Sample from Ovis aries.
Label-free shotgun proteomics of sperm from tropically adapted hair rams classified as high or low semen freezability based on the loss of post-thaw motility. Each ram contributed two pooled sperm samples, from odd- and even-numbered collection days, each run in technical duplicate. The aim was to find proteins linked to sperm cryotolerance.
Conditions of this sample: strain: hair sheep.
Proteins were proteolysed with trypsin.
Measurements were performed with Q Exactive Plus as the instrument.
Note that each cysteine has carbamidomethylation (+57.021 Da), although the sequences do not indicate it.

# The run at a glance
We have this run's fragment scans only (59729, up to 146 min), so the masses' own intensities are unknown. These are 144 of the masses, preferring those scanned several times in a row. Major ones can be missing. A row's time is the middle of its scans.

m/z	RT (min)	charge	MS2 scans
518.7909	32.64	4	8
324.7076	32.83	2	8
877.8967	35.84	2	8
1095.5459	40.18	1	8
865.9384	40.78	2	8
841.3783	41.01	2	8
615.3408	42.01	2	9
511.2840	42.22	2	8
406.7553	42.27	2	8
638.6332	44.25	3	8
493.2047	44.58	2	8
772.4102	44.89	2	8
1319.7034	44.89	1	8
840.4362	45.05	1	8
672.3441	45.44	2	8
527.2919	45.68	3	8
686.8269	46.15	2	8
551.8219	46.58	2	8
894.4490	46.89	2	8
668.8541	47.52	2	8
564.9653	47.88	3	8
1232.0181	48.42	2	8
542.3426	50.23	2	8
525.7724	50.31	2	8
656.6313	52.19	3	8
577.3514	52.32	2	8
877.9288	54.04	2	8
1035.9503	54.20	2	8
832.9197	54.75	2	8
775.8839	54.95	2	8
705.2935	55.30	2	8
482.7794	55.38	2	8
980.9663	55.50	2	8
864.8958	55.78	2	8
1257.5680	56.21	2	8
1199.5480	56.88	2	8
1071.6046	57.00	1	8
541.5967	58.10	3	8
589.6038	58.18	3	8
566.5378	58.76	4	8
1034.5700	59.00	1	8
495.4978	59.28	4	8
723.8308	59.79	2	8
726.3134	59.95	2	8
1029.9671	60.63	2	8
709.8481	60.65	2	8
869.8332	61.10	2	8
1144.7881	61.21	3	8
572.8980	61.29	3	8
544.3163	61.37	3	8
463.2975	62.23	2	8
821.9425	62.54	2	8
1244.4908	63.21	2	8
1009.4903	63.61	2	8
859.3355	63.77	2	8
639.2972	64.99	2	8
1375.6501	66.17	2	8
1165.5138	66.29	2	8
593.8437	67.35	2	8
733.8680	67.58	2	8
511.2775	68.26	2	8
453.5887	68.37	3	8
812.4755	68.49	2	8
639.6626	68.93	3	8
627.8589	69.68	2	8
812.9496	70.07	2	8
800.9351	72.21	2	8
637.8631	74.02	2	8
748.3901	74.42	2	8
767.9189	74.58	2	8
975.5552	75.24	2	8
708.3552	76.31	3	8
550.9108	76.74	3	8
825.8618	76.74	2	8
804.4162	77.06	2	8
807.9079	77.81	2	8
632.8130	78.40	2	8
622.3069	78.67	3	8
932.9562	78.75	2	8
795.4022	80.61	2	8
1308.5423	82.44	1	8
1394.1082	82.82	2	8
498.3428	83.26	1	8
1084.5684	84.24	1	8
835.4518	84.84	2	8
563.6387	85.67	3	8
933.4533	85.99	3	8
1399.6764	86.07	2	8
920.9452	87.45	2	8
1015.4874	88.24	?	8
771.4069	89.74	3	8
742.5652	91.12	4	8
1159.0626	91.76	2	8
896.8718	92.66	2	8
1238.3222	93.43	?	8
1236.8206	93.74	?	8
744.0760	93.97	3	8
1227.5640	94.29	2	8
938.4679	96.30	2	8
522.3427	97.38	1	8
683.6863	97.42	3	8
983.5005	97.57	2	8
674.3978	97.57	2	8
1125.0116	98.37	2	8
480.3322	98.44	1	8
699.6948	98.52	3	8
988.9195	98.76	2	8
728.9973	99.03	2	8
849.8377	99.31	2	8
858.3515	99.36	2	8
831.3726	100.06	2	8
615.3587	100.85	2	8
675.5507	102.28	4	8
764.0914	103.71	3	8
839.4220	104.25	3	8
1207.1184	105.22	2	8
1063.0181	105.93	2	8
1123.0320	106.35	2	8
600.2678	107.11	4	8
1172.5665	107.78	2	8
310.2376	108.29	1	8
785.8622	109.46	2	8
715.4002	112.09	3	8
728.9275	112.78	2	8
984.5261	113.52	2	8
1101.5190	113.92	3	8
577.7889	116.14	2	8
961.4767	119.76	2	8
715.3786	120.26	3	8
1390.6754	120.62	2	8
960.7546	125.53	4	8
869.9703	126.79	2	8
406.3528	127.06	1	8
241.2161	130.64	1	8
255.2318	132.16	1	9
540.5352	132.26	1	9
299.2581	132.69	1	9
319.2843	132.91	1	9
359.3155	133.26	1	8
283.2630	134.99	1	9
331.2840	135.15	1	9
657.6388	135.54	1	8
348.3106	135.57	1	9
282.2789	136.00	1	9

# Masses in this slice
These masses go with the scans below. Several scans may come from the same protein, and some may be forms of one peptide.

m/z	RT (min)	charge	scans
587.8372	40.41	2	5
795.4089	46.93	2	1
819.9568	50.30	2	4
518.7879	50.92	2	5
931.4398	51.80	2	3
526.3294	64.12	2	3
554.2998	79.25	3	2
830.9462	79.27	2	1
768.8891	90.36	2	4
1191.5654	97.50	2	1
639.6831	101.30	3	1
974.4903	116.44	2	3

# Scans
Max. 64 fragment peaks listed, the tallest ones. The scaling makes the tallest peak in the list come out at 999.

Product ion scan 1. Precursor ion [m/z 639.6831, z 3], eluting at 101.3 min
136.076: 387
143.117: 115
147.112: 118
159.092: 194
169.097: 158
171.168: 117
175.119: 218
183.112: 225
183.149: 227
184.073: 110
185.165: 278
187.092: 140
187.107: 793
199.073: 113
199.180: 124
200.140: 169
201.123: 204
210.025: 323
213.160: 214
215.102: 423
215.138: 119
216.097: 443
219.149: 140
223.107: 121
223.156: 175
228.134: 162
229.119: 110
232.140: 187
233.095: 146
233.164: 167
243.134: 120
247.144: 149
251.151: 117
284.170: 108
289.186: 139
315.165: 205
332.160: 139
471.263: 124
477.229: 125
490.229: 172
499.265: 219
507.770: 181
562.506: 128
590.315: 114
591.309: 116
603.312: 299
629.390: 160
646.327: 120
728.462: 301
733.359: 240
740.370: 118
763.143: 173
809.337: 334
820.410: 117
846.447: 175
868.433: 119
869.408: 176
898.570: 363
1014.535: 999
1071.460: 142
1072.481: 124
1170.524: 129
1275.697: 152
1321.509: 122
Interpretation: unknown
Part of the spectrum fits: DVISQVFLPALSFSQHK (3+, m/z 639.35): y1 147.112, b2 215.102, y2 284.170, y4 499.265, y5 646.327, y6 733.359, y7 846.447, y9 1014.535

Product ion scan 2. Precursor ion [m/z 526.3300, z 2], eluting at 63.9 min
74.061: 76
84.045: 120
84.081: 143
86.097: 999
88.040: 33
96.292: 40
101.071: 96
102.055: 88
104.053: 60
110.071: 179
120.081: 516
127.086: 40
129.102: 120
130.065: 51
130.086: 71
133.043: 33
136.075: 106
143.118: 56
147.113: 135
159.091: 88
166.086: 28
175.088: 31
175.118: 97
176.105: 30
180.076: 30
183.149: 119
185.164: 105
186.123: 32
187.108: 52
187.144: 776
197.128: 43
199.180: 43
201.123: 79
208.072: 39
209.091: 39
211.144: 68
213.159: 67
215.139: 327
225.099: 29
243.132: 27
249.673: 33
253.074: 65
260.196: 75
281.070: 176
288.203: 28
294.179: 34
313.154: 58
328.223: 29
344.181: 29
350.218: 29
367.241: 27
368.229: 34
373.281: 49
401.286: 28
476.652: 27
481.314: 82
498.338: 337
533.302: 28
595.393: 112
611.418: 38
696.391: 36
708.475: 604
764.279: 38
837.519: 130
Interpretation: TLEPIPLRL [0.99]
From: UBX domain-containing protein 11 (JEQ12_010067, A0A836D604)
Interpreted peaks:
- 74.061: a1
- 84.045: imm E-18
- 86.097: imm L/I
- 102.055: imm E
- 183.149: PI-28 internal
- 187.144: a2
- 197.128: b2-18
- 211.144: PI internal
- 215.139: b2
- 243.132: LE internal
- 249.673: y4^2
- 288.203: y2
- 344.181: b3
- 401.286: y3
- 481.314: y4-17
- 498.338: y4
- 611.418: y5
- 708.475: y6
- 837.519: y7

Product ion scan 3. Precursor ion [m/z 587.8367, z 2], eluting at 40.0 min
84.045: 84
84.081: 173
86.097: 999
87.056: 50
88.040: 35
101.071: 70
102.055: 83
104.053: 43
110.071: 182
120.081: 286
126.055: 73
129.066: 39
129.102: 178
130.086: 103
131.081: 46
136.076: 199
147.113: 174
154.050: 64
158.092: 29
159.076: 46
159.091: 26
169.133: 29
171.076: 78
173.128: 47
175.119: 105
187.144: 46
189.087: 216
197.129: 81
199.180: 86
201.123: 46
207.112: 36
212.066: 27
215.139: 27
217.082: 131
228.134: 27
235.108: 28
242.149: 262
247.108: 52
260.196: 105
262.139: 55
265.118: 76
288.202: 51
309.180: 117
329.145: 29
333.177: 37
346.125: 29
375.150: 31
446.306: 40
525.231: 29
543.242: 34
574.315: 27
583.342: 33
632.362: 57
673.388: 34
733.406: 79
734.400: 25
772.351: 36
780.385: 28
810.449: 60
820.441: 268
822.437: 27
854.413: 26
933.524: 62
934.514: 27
Interpretation: GALISTGESVLK [0.99]
From: WBP2 N-terminal like (WBP2NL, A0AC11AJW1)
Interpreted peaks:
- 84.045: imm E-18
- 84.081: imm K-17
- 86.097: imm L/I
- 101.071: a2
- 102.055: imm E
- 129.066: b2
- 129.102: y1-18
- 130.086: y1-17
- 147.113: y1
- 242.149: b3
- 260.196: y2
- 375.150: STGE internal
- 632.362: y6
- 733.406: y7
- 820.441: y8
- 933.524: y9
Likely interfering peptide: SEEYAEQLHVQLADK (3+, m/z 587.29): b2 217.082, y2 262.139, y3 333.177, b3 346.125, y5 574.315, y6 673.388, y7 810.449

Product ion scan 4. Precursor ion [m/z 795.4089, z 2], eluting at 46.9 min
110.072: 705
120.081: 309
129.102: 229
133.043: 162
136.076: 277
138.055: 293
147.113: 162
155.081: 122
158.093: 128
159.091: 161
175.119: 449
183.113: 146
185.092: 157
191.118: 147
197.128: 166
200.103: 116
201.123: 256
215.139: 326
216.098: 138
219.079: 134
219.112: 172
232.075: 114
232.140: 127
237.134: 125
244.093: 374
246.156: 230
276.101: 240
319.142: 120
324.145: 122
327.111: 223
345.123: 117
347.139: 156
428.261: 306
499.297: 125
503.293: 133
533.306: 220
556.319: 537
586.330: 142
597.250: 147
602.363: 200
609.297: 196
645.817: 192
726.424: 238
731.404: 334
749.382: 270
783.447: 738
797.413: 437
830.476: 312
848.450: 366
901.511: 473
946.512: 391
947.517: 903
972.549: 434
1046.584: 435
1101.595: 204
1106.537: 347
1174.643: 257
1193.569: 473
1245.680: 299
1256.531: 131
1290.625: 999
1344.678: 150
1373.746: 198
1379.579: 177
Interpretation: ISVPSCYGGIGAPVGR [0.99]
From: UBX domain-containing protein 11 (JEQ12_010067, A0A836D604)
Interpreted peaks:
- 133.043: imm C(cam)
- 136.076: imm Y
- 158.093: y1-17
- 175.119: y1
- 183.113: b2-18
- 201.123: b2
- 232.140: y2
- 327.111: PSC-18 internal
- 345.123: PSC internal
- 428.261: y4
- 499.297: y5
- 556.319: y6
- 645.817: y13^2
- 726.424: y8
- 783.447: y9
- 946.512: y10
- 1106.537: y11
- 1193.569: y12
- 1290.625: y13

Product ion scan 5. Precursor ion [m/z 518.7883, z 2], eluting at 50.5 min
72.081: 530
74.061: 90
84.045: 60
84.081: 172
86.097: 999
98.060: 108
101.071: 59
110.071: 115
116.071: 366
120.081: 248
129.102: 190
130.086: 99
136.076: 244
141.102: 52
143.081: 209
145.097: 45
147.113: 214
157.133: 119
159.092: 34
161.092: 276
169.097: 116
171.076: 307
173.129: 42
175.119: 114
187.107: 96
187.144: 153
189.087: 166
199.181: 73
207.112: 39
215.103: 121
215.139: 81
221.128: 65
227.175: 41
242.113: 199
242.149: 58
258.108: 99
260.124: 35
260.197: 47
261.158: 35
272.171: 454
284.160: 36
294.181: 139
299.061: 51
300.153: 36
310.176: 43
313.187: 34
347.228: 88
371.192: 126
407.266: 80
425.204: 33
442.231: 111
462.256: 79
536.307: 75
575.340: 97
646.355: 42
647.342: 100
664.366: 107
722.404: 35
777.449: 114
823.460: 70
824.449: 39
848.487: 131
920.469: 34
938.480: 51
Interpretation: AAVEALSFTK [0.50]; alternatively anything else [0.50]
From: ATPase family AAA domain-containing protein 5 (JEQ12_003297, A0A836CYD9), if the peptide is right
Interpreted peaks:
- 72.081: imm V
- 74.061: imm T
- 84.045: imm E-18
- 84.081: imm K-17
- 86.097: imm L/I
- 120.081: imm F
- 129.102: y1-18
- 130.086: y1-17
- 143.081: b2
- 147.113: y1
- 242.149: b3
- 300.153: AVE internal
- 371.192: b4
- 442.231: b5
Likely interfering peptide: VDTFLDSLK (2+, m/z 519.28): b2 215.103, y2 260.197, y3 347.228, y4 462.256, y5 575.340, y6 722.404, y7 823.460, y8 938.480

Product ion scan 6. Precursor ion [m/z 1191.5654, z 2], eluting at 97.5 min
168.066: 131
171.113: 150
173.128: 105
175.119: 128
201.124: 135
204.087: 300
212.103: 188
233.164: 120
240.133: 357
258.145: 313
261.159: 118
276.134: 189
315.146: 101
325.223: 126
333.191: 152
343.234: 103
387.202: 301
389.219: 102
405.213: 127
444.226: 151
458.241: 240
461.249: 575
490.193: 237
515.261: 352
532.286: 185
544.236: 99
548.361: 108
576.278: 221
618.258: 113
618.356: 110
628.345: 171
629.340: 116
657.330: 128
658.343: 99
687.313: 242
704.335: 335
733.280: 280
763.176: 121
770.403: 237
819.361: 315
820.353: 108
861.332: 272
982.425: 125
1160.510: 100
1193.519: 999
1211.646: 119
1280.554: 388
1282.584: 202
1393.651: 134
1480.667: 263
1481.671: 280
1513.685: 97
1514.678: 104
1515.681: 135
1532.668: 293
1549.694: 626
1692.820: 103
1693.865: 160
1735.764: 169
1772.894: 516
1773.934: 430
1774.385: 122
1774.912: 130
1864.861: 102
Interpretation: no confident match

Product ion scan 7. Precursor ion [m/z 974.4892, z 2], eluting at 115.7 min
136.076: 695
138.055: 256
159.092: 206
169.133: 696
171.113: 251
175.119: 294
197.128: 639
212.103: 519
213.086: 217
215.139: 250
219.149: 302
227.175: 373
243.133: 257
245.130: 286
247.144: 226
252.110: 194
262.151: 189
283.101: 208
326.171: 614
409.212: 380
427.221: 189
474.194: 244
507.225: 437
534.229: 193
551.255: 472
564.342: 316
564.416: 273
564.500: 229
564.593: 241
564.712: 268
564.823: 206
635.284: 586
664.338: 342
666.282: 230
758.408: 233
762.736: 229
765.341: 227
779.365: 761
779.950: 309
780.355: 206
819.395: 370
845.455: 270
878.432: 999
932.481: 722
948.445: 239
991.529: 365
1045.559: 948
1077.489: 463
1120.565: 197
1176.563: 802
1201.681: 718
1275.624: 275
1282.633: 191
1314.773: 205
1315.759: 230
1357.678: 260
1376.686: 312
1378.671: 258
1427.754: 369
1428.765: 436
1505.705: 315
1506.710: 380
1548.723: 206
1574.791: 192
Interpretation: VFPVETVVEEAIQCAEK [0.99]
From: Enoyl-CoA hydratase, mitochondrial (JEQ12_011796, A0A6P7DD85)
Interpreted peaks:
- 219.149: a2
- 247.144: b2
- 507.225: y4
- 635.284: y5
- 819.395: y7
- 948.445: y8
- 1077.489: y9
- 1176.563: y10
- 1275.624: y11
- 1376.686: y12
- 1505.705: y13
- 1506.710: y13 13C

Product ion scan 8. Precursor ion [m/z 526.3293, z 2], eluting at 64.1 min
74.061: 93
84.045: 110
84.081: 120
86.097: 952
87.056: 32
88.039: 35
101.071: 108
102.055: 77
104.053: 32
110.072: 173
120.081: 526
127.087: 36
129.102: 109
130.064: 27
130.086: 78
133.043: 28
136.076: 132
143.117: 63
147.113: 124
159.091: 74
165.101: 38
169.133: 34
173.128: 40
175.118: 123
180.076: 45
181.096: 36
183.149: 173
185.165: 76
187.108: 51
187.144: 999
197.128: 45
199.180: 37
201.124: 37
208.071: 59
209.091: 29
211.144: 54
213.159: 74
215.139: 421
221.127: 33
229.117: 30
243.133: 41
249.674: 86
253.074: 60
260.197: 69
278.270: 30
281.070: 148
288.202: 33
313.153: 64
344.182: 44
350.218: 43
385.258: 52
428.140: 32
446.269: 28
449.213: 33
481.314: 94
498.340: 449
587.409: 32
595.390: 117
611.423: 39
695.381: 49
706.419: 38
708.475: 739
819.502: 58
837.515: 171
The same precursor as scan 2 and at about the same time. The peaks in common include scan 2's b2, b3, y2, y4, y4^2, y5, y6 and y7.
Interpretation: TLEPIPLRL [0.99]
From: UBX domain-containing protein 11 (JEQ12_010067, A0A836D604)
Interpreted peaks:
- 74.061: a1
- 84.045: imm E-18
- 86.097: imm L/I
- 102.055: imm E
- 183.149: PI-28 internal
- 187.144: a2
- 197.128: b2-18
- 211.144: PI internal
- 215.139: b2
- 243.133: LE internal
- 249.674: y4^2
- 288.202: y2
- 344.182: b3
- 481.314: y4-17
- 498.340: y4
- 611.423: y5
- 708.475: y6
- 819.502: y7-18
- 837.515: y7

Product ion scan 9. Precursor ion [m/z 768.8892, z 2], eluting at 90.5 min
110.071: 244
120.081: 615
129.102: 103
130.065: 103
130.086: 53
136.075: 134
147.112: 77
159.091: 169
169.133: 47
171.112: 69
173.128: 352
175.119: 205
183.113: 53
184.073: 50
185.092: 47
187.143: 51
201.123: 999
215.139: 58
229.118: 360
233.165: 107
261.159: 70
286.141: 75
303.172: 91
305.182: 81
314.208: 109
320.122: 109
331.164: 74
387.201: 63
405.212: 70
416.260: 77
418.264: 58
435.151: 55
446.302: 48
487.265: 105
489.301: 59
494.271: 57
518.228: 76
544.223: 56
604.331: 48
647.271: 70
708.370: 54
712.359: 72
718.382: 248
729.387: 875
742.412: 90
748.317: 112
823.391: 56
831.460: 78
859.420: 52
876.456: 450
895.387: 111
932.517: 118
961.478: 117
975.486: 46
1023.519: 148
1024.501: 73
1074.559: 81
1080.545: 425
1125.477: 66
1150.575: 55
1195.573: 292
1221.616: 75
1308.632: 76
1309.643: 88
Interpretation: DILDGFFPSELQR [0.99]
From: UBX domain-containing protein 11 (JEQ12_010067, A0A836D604)
Interpreted peaks:
- 120.081: imm F
- 175.119: y1
- 185.092: PS internal
- 201.123: a2
- 229.118: b2
- 286.141: LDG internal
- 314.208: a3
- 320.122: DGF internal
- 416.260: y3
- 712.359: y6-17
- 729.387: y6
- 876.456: y7
- 1023.519: y8
- 1080.545: y9
- 1195.573: y10

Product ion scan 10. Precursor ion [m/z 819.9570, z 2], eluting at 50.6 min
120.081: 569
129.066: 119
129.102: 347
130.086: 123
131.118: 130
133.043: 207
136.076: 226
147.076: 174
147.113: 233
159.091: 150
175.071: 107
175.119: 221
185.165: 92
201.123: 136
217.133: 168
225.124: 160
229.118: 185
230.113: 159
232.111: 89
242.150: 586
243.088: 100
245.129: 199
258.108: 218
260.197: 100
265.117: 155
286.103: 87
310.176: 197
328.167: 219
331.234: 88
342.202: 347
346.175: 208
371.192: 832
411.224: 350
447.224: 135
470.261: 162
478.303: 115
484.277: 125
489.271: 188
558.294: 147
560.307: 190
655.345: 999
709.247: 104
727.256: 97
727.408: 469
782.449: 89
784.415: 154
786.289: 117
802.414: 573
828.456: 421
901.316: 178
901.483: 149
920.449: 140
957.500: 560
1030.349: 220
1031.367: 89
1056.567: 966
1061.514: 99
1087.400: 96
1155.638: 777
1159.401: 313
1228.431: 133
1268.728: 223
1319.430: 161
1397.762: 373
Interpretation: IQEIVVETPALAAER [0.99]
From: UBX domain-containing protein 11 (JEQ12_010067, A0A836D604)
Interpreted peaks:
- 175.119: y1
- 225.124: b2-17
- 242.150: b2
- 342.202: EIV internal
- 371.192: b3
- 470.261: QEIV internal
- 484.277: b4
- 727.408: y7
- 828.456: y8
- 957.500: y9
- 1056.567: y10
- 1155.638: y11
- 1268.728: y12
- 1397.762: y13

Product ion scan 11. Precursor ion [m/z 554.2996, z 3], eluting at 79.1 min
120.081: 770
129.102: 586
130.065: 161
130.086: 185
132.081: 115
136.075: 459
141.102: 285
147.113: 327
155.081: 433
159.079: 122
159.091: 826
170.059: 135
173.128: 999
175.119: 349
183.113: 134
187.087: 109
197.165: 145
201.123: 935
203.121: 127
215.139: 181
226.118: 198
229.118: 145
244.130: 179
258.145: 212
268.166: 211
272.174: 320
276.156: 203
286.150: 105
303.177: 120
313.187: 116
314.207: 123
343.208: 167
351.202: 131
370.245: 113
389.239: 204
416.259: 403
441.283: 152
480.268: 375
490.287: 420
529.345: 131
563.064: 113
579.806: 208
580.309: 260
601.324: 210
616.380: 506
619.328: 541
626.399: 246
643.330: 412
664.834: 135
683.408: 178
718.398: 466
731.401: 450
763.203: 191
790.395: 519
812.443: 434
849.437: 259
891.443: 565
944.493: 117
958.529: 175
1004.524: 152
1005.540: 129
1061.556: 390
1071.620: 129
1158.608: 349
Interpretation: KIQALEEMVETLEK [0.99]
From: UBX domain-containing protein 11 (JEQ12_010067, A0A836D604)
Interpreted peaks:
- 129.102: y1-18
- 130.086: y1-17
- 147.113: y1
- 258.145: y2-18
- 276.156: y2
- 313.187: IQA internal
- 370.245: b3
- 389.239: y3
- 441.283: b4
- 490.287: y4
- 601.324: y5-18
- 619.328: y5
- 683.408: b6
- 718.398: y6
- 849.437: y7

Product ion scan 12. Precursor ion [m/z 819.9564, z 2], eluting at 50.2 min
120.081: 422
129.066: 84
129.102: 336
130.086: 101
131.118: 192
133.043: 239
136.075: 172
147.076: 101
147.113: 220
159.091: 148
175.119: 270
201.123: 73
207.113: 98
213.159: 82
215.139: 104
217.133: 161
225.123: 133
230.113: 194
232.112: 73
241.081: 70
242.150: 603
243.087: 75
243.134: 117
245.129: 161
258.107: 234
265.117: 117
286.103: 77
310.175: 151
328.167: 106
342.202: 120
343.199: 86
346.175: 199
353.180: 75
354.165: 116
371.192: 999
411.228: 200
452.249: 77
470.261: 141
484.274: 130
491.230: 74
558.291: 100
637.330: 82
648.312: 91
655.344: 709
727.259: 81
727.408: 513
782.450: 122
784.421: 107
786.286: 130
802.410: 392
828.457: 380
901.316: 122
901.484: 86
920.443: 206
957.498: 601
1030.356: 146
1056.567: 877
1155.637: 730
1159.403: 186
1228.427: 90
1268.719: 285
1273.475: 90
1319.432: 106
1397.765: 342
The same precursor as scan 10 and at about the same time. Recurring here: that scan's y1, y7, y8, y9, y10, y11, y12 and y13.
Interpretation: IQEIVVETPALAAER [0.99]
From: UBX domain-containing protein 11 (JEQ12_010067, A0A836D604)
Interpreted peaks:
- 175.119: y1
- 213.159: IV internal
- 215.139: EI-28 internal
- 225.123: b2-17
- 230.113: QE-28 internal
- 242.150: b2
- 243.134: EI internal
- 258.107: QE internal
- 342.202: EIV internal
- 343.199: a3
- 353.180: b3-18
- 354.165: b3-17
- 371.192: b3
- 470.261: QEIV internal
- 484.274: b4
- 727.408: y7
- 828.457: y8
- 957.498: y9
- 1056.567: y10
- 1155.637: y11
- 1268.719: y12
- 1397.765: y13

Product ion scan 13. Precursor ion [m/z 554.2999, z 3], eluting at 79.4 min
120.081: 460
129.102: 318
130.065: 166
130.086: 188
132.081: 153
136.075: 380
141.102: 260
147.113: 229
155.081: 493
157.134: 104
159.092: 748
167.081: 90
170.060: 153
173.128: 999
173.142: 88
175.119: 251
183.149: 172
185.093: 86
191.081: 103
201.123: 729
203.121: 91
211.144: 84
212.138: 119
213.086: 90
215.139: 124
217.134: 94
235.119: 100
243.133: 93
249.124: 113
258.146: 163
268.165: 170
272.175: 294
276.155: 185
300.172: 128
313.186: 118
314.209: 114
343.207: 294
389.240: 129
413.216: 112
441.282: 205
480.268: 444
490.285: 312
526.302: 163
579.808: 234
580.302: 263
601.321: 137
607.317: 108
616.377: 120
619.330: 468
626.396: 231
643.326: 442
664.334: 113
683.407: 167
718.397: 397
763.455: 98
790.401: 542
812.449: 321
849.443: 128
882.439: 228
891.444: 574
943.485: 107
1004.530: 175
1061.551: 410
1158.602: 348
The same precursor as scan 11 and at about the same time. The peaks in common include that scan's b6, y1, y2, y3, y4, y5, y6 and y7.
Interpretation: KIQALEEMVETLEK [0.99]
From: UBX domain-containing protein 11 (JEQ12_010067, A0A836D604)
Interpreted peaks:
- 129.102: y1-18
- 130.086: y1-17
- 147.113: y1
- 212.138: b4-18^2
- 258.146: y2-18
- 276.155: y2
- 313.186: IQA internal
- 389.240: y3
- 441.282: b4
- 490.285: y4
- 601.321: y5-18
- 619.330: y5
- 683.407: b6
- 718.397: y6
- 812.449: b7
- 849.443: y7
- 943.485: b8

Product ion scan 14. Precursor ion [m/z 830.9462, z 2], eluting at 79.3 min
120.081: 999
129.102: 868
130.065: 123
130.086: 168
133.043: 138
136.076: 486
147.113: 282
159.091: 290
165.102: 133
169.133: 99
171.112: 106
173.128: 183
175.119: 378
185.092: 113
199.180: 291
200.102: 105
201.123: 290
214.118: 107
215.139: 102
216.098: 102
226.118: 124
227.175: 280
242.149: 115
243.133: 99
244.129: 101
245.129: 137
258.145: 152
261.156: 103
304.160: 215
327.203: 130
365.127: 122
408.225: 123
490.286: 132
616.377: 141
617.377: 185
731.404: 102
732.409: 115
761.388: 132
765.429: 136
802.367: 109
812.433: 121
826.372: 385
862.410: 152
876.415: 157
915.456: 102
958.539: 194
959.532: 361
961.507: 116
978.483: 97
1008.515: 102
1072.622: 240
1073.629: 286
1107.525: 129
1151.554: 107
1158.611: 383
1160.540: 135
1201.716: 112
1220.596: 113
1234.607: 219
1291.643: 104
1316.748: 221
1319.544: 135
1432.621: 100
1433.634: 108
Interpretation: KIQALEEMVETLEK [0.90]
From: UBX domain-containing protein 11 (JEQ12_010067, A0A836D604)
Interpreted peaks:
- 129.102: y1-18
- 130.086: y1-17
- 147.113: y1
- 258.145: y2-18
- 490.286: y4
- 978.483: y8
- 1107.525: y9
- 1220.596: y10
- 1291.643: y11

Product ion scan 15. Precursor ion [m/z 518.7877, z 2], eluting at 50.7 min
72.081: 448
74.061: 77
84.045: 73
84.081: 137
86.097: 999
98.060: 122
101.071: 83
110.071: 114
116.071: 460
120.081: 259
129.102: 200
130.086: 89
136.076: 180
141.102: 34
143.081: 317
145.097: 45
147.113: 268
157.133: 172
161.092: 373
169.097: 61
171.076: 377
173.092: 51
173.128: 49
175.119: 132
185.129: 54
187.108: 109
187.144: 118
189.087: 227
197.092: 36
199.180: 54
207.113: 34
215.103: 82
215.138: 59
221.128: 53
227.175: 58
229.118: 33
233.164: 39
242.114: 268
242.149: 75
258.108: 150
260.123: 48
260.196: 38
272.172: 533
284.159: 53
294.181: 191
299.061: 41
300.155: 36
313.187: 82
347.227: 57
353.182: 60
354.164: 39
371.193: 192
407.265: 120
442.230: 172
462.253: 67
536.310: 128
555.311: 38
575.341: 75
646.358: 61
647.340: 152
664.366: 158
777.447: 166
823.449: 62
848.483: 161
Interpretation: AAVEALSFTK [0.65]; alternatively anything else [0.35]
From: ATPase family AAA domain-containing protein 5 (JEQ12_003297, A0A836CYD9), if the peptide is right
Interpreted peaks:
- 72.081: imm V
- 74.061: imm T
- 84.045: imm E-18
- 84.081: imm K-17
- 86.097: imm L/I
- 120.081: imm F
- 129.102: y1-18
- 130.086: y1-17
- 143.081: b2
- 147.113: y1
- 242.149: b3
- 300.155: AVE internal
- 353.182: b4-18
- 371.193: b4
- 442.230: b5
- 555.311: b6

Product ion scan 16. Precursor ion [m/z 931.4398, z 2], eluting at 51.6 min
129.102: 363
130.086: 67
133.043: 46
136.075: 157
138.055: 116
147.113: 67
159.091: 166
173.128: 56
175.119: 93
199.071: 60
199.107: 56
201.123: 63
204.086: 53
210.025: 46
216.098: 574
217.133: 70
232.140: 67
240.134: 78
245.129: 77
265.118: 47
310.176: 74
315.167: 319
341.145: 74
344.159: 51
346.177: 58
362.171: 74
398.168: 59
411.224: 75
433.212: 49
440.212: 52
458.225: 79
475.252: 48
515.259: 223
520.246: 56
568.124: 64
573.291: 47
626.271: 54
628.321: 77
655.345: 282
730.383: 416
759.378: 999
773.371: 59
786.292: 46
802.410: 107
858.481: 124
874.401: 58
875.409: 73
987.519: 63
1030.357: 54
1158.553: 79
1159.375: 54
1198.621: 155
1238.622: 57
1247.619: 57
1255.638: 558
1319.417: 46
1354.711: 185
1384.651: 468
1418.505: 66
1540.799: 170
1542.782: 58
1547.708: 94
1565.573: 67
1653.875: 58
Interpretation: SQVYPENGLDPFPGEGR [0.99]
From: UBX domain-containing protein 11 (JEQ12_010067, A0A836D604)
Interpreted peaks:
- 136.075: imm Y
- 175.119: y1
- 199.071: b2-17
- 216.098: b2
- 232.140: y2
- 315.167: b3
- 341.145: PEN internal
- 344.159: y3-17
- 398.168: PENG internal
- 515.259: y5
- 759.378: y7
- 874.401: y8
- 1158.553: y11
- 1384.651: y13
- 1547.708: y14

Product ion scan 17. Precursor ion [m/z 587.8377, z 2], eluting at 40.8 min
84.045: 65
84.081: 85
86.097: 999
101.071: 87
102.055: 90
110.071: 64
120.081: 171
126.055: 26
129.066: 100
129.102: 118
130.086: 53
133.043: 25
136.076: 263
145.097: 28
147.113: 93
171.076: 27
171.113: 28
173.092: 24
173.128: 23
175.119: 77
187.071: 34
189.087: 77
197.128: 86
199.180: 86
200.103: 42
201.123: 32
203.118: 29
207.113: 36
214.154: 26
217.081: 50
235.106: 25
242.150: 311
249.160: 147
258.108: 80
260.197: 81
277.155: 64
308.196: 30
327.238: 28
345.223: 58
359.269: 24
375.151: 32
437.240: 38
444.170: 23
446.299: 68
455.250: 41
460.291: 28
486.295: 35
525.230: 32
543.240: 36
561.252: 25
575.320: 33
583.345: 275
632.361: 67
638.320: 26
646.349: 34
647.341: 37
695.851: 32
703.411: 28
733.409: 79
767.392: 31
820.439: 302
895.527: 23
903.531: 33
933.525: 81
Same precursor as scan 3. Shared peaks include that scan's b2, b3, y1, y2, y6, y7, y8 and y9.
Interpretation: GALISTGESVLK [0.99]
From: WBP2 N-terminal like (WBP2NL, A0AC11AJW1)
Interpreted peaks:
- 84.045: imm E-18
- 84.081: imm K-17
- 86.097: imm L/I
- 101.071: a2
- 102.055: imm E
- 129.066: b2
- 129.102: y1-18
- 130.086: y1-17
- 147.113: y1
- 171.076: ST-18 internal
- 173.128: IS-28 internal
- 187.071: GE internal
- 189.087: ST internal
- 201.123: IS internal
- 214.154: a3
- 217.081: ES internal
- 242.150: b3
- 260.197: y2
- 359.269: y3
- 375.151: STGE internal
- 446.299: y4
- 632.361: y6
- 733.409: y7
- 820.439: y8
- 933.525: y9
Likely interfering peptide: AGELPTCESLKDTIAR (3+, m/z 587.63): y1 175.119, b3 258.108, y4 460.291, y6 703.411, y8 903.531

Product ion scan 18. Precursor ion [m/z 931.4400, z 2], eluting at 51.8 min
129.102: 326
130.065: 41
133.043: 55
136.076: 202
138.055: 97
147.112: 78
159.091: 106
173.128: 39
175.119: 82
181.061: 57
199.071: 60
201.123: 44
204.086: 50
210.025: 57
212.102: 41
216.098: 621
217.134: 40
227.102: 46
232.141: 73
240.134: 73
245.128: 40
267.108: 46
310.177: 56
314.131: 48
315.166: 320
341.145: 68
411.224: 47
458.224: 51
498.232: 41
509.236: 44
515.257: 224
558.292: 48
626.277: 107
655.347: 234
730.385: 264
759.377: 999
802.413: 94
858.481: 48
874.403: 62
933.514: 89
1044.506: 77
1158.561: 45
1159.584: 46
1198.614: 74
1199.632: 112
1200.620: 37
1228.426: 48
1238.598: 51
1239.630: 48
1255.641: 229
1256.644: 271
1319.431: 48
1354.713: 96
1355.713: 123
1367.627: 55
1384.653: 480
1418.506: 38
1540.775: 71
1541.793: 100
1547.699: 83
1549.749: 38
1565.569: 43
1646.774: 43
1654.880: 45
Same precursor as scan 16 and at about the same time. Shared peaks include that scan's y1, y2, y5, y7, y8, y11, y13 and y14.
Interpretation: SQVYPENGLDPFPGEGR [0.99]
From: UBX domain-containing protein 11 (JEQ12_010067, A0A836D604)
Interpreted peaks:
- 136.076: imm Y
- 175.119: y1
- 199.071: b2-17
- 216.098: b2
- 217.134: PF-28 internal
- 227.102: PE internal
- 232.141: y2
- 245.128: PF internal
- 315.166: b3
- 341.145: PEN internal
- 498.232: y5-17
- 515.257: y5
- 626.277: PENGLD internal
- 759.377: y7
- 874.403: y8
- 1044.506: y10
- 1158.561: y11
- 1367.627: y13-17
- 1384.653: y13
- 1547.699: y14
- 1646.774: y15

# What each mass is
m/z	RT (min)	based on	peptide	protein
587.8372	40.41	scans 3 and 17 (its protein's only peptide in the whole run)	GALISTGESVLK	WBP2NL (rests on one peptide)
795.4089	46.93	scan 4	ISVPSCYGGIGAPVGR	UBX domain-containing protein 11 (A0A836D604)
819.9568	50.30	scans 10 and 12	IQEIVVETPALAAER	UBX domain-containing protein 11 (A0A836D604)
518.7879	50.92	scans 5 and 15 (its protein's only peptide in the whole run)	AAVEALSFTK (uncertain)	ATPase family AAA domain-containing protein 5 (A0A836CYD9), if the peptide is right (rests on one peptide)
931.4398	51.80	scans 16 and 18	SQVYPENGLDPFPGEGR	UBX domain-containing protein 11 (A0A836D604)
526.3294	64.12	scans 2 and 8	TLEPIPLRL	UBX domain-containing protein 11 (A0A836D604)
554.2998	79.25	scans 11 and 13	KIQALEEMVETLEK	UBX domain-containing protein 11 (A0A836D604)
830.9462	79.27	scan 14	KIQALEEMVETLEK	UBX domain-containing protein 11 (A0A836D604)
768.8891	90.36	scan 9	DILDGFFPSELQR	UBX domain-containing protein 11 (A0A836D604)
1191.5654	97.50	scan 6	unknown	-
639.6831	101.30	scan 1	unknown	-
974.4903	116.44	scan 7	VFPVETVVEEAIQCAEK	Enoyl-CoA hydratase, mitochondrial (A0A6P7DD85)

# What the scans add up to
- Scans 2, 4, 8, 9, 10, 11, 12, 13, 14, 16 and 18: 6 peptides of UBX domain-containing protein 11 (JEQ12_010067, A0A836D604). These scans cover residues 50-65, 103-116, 223-231, 257-269, 284-300 and 361-375 of its 475 residues.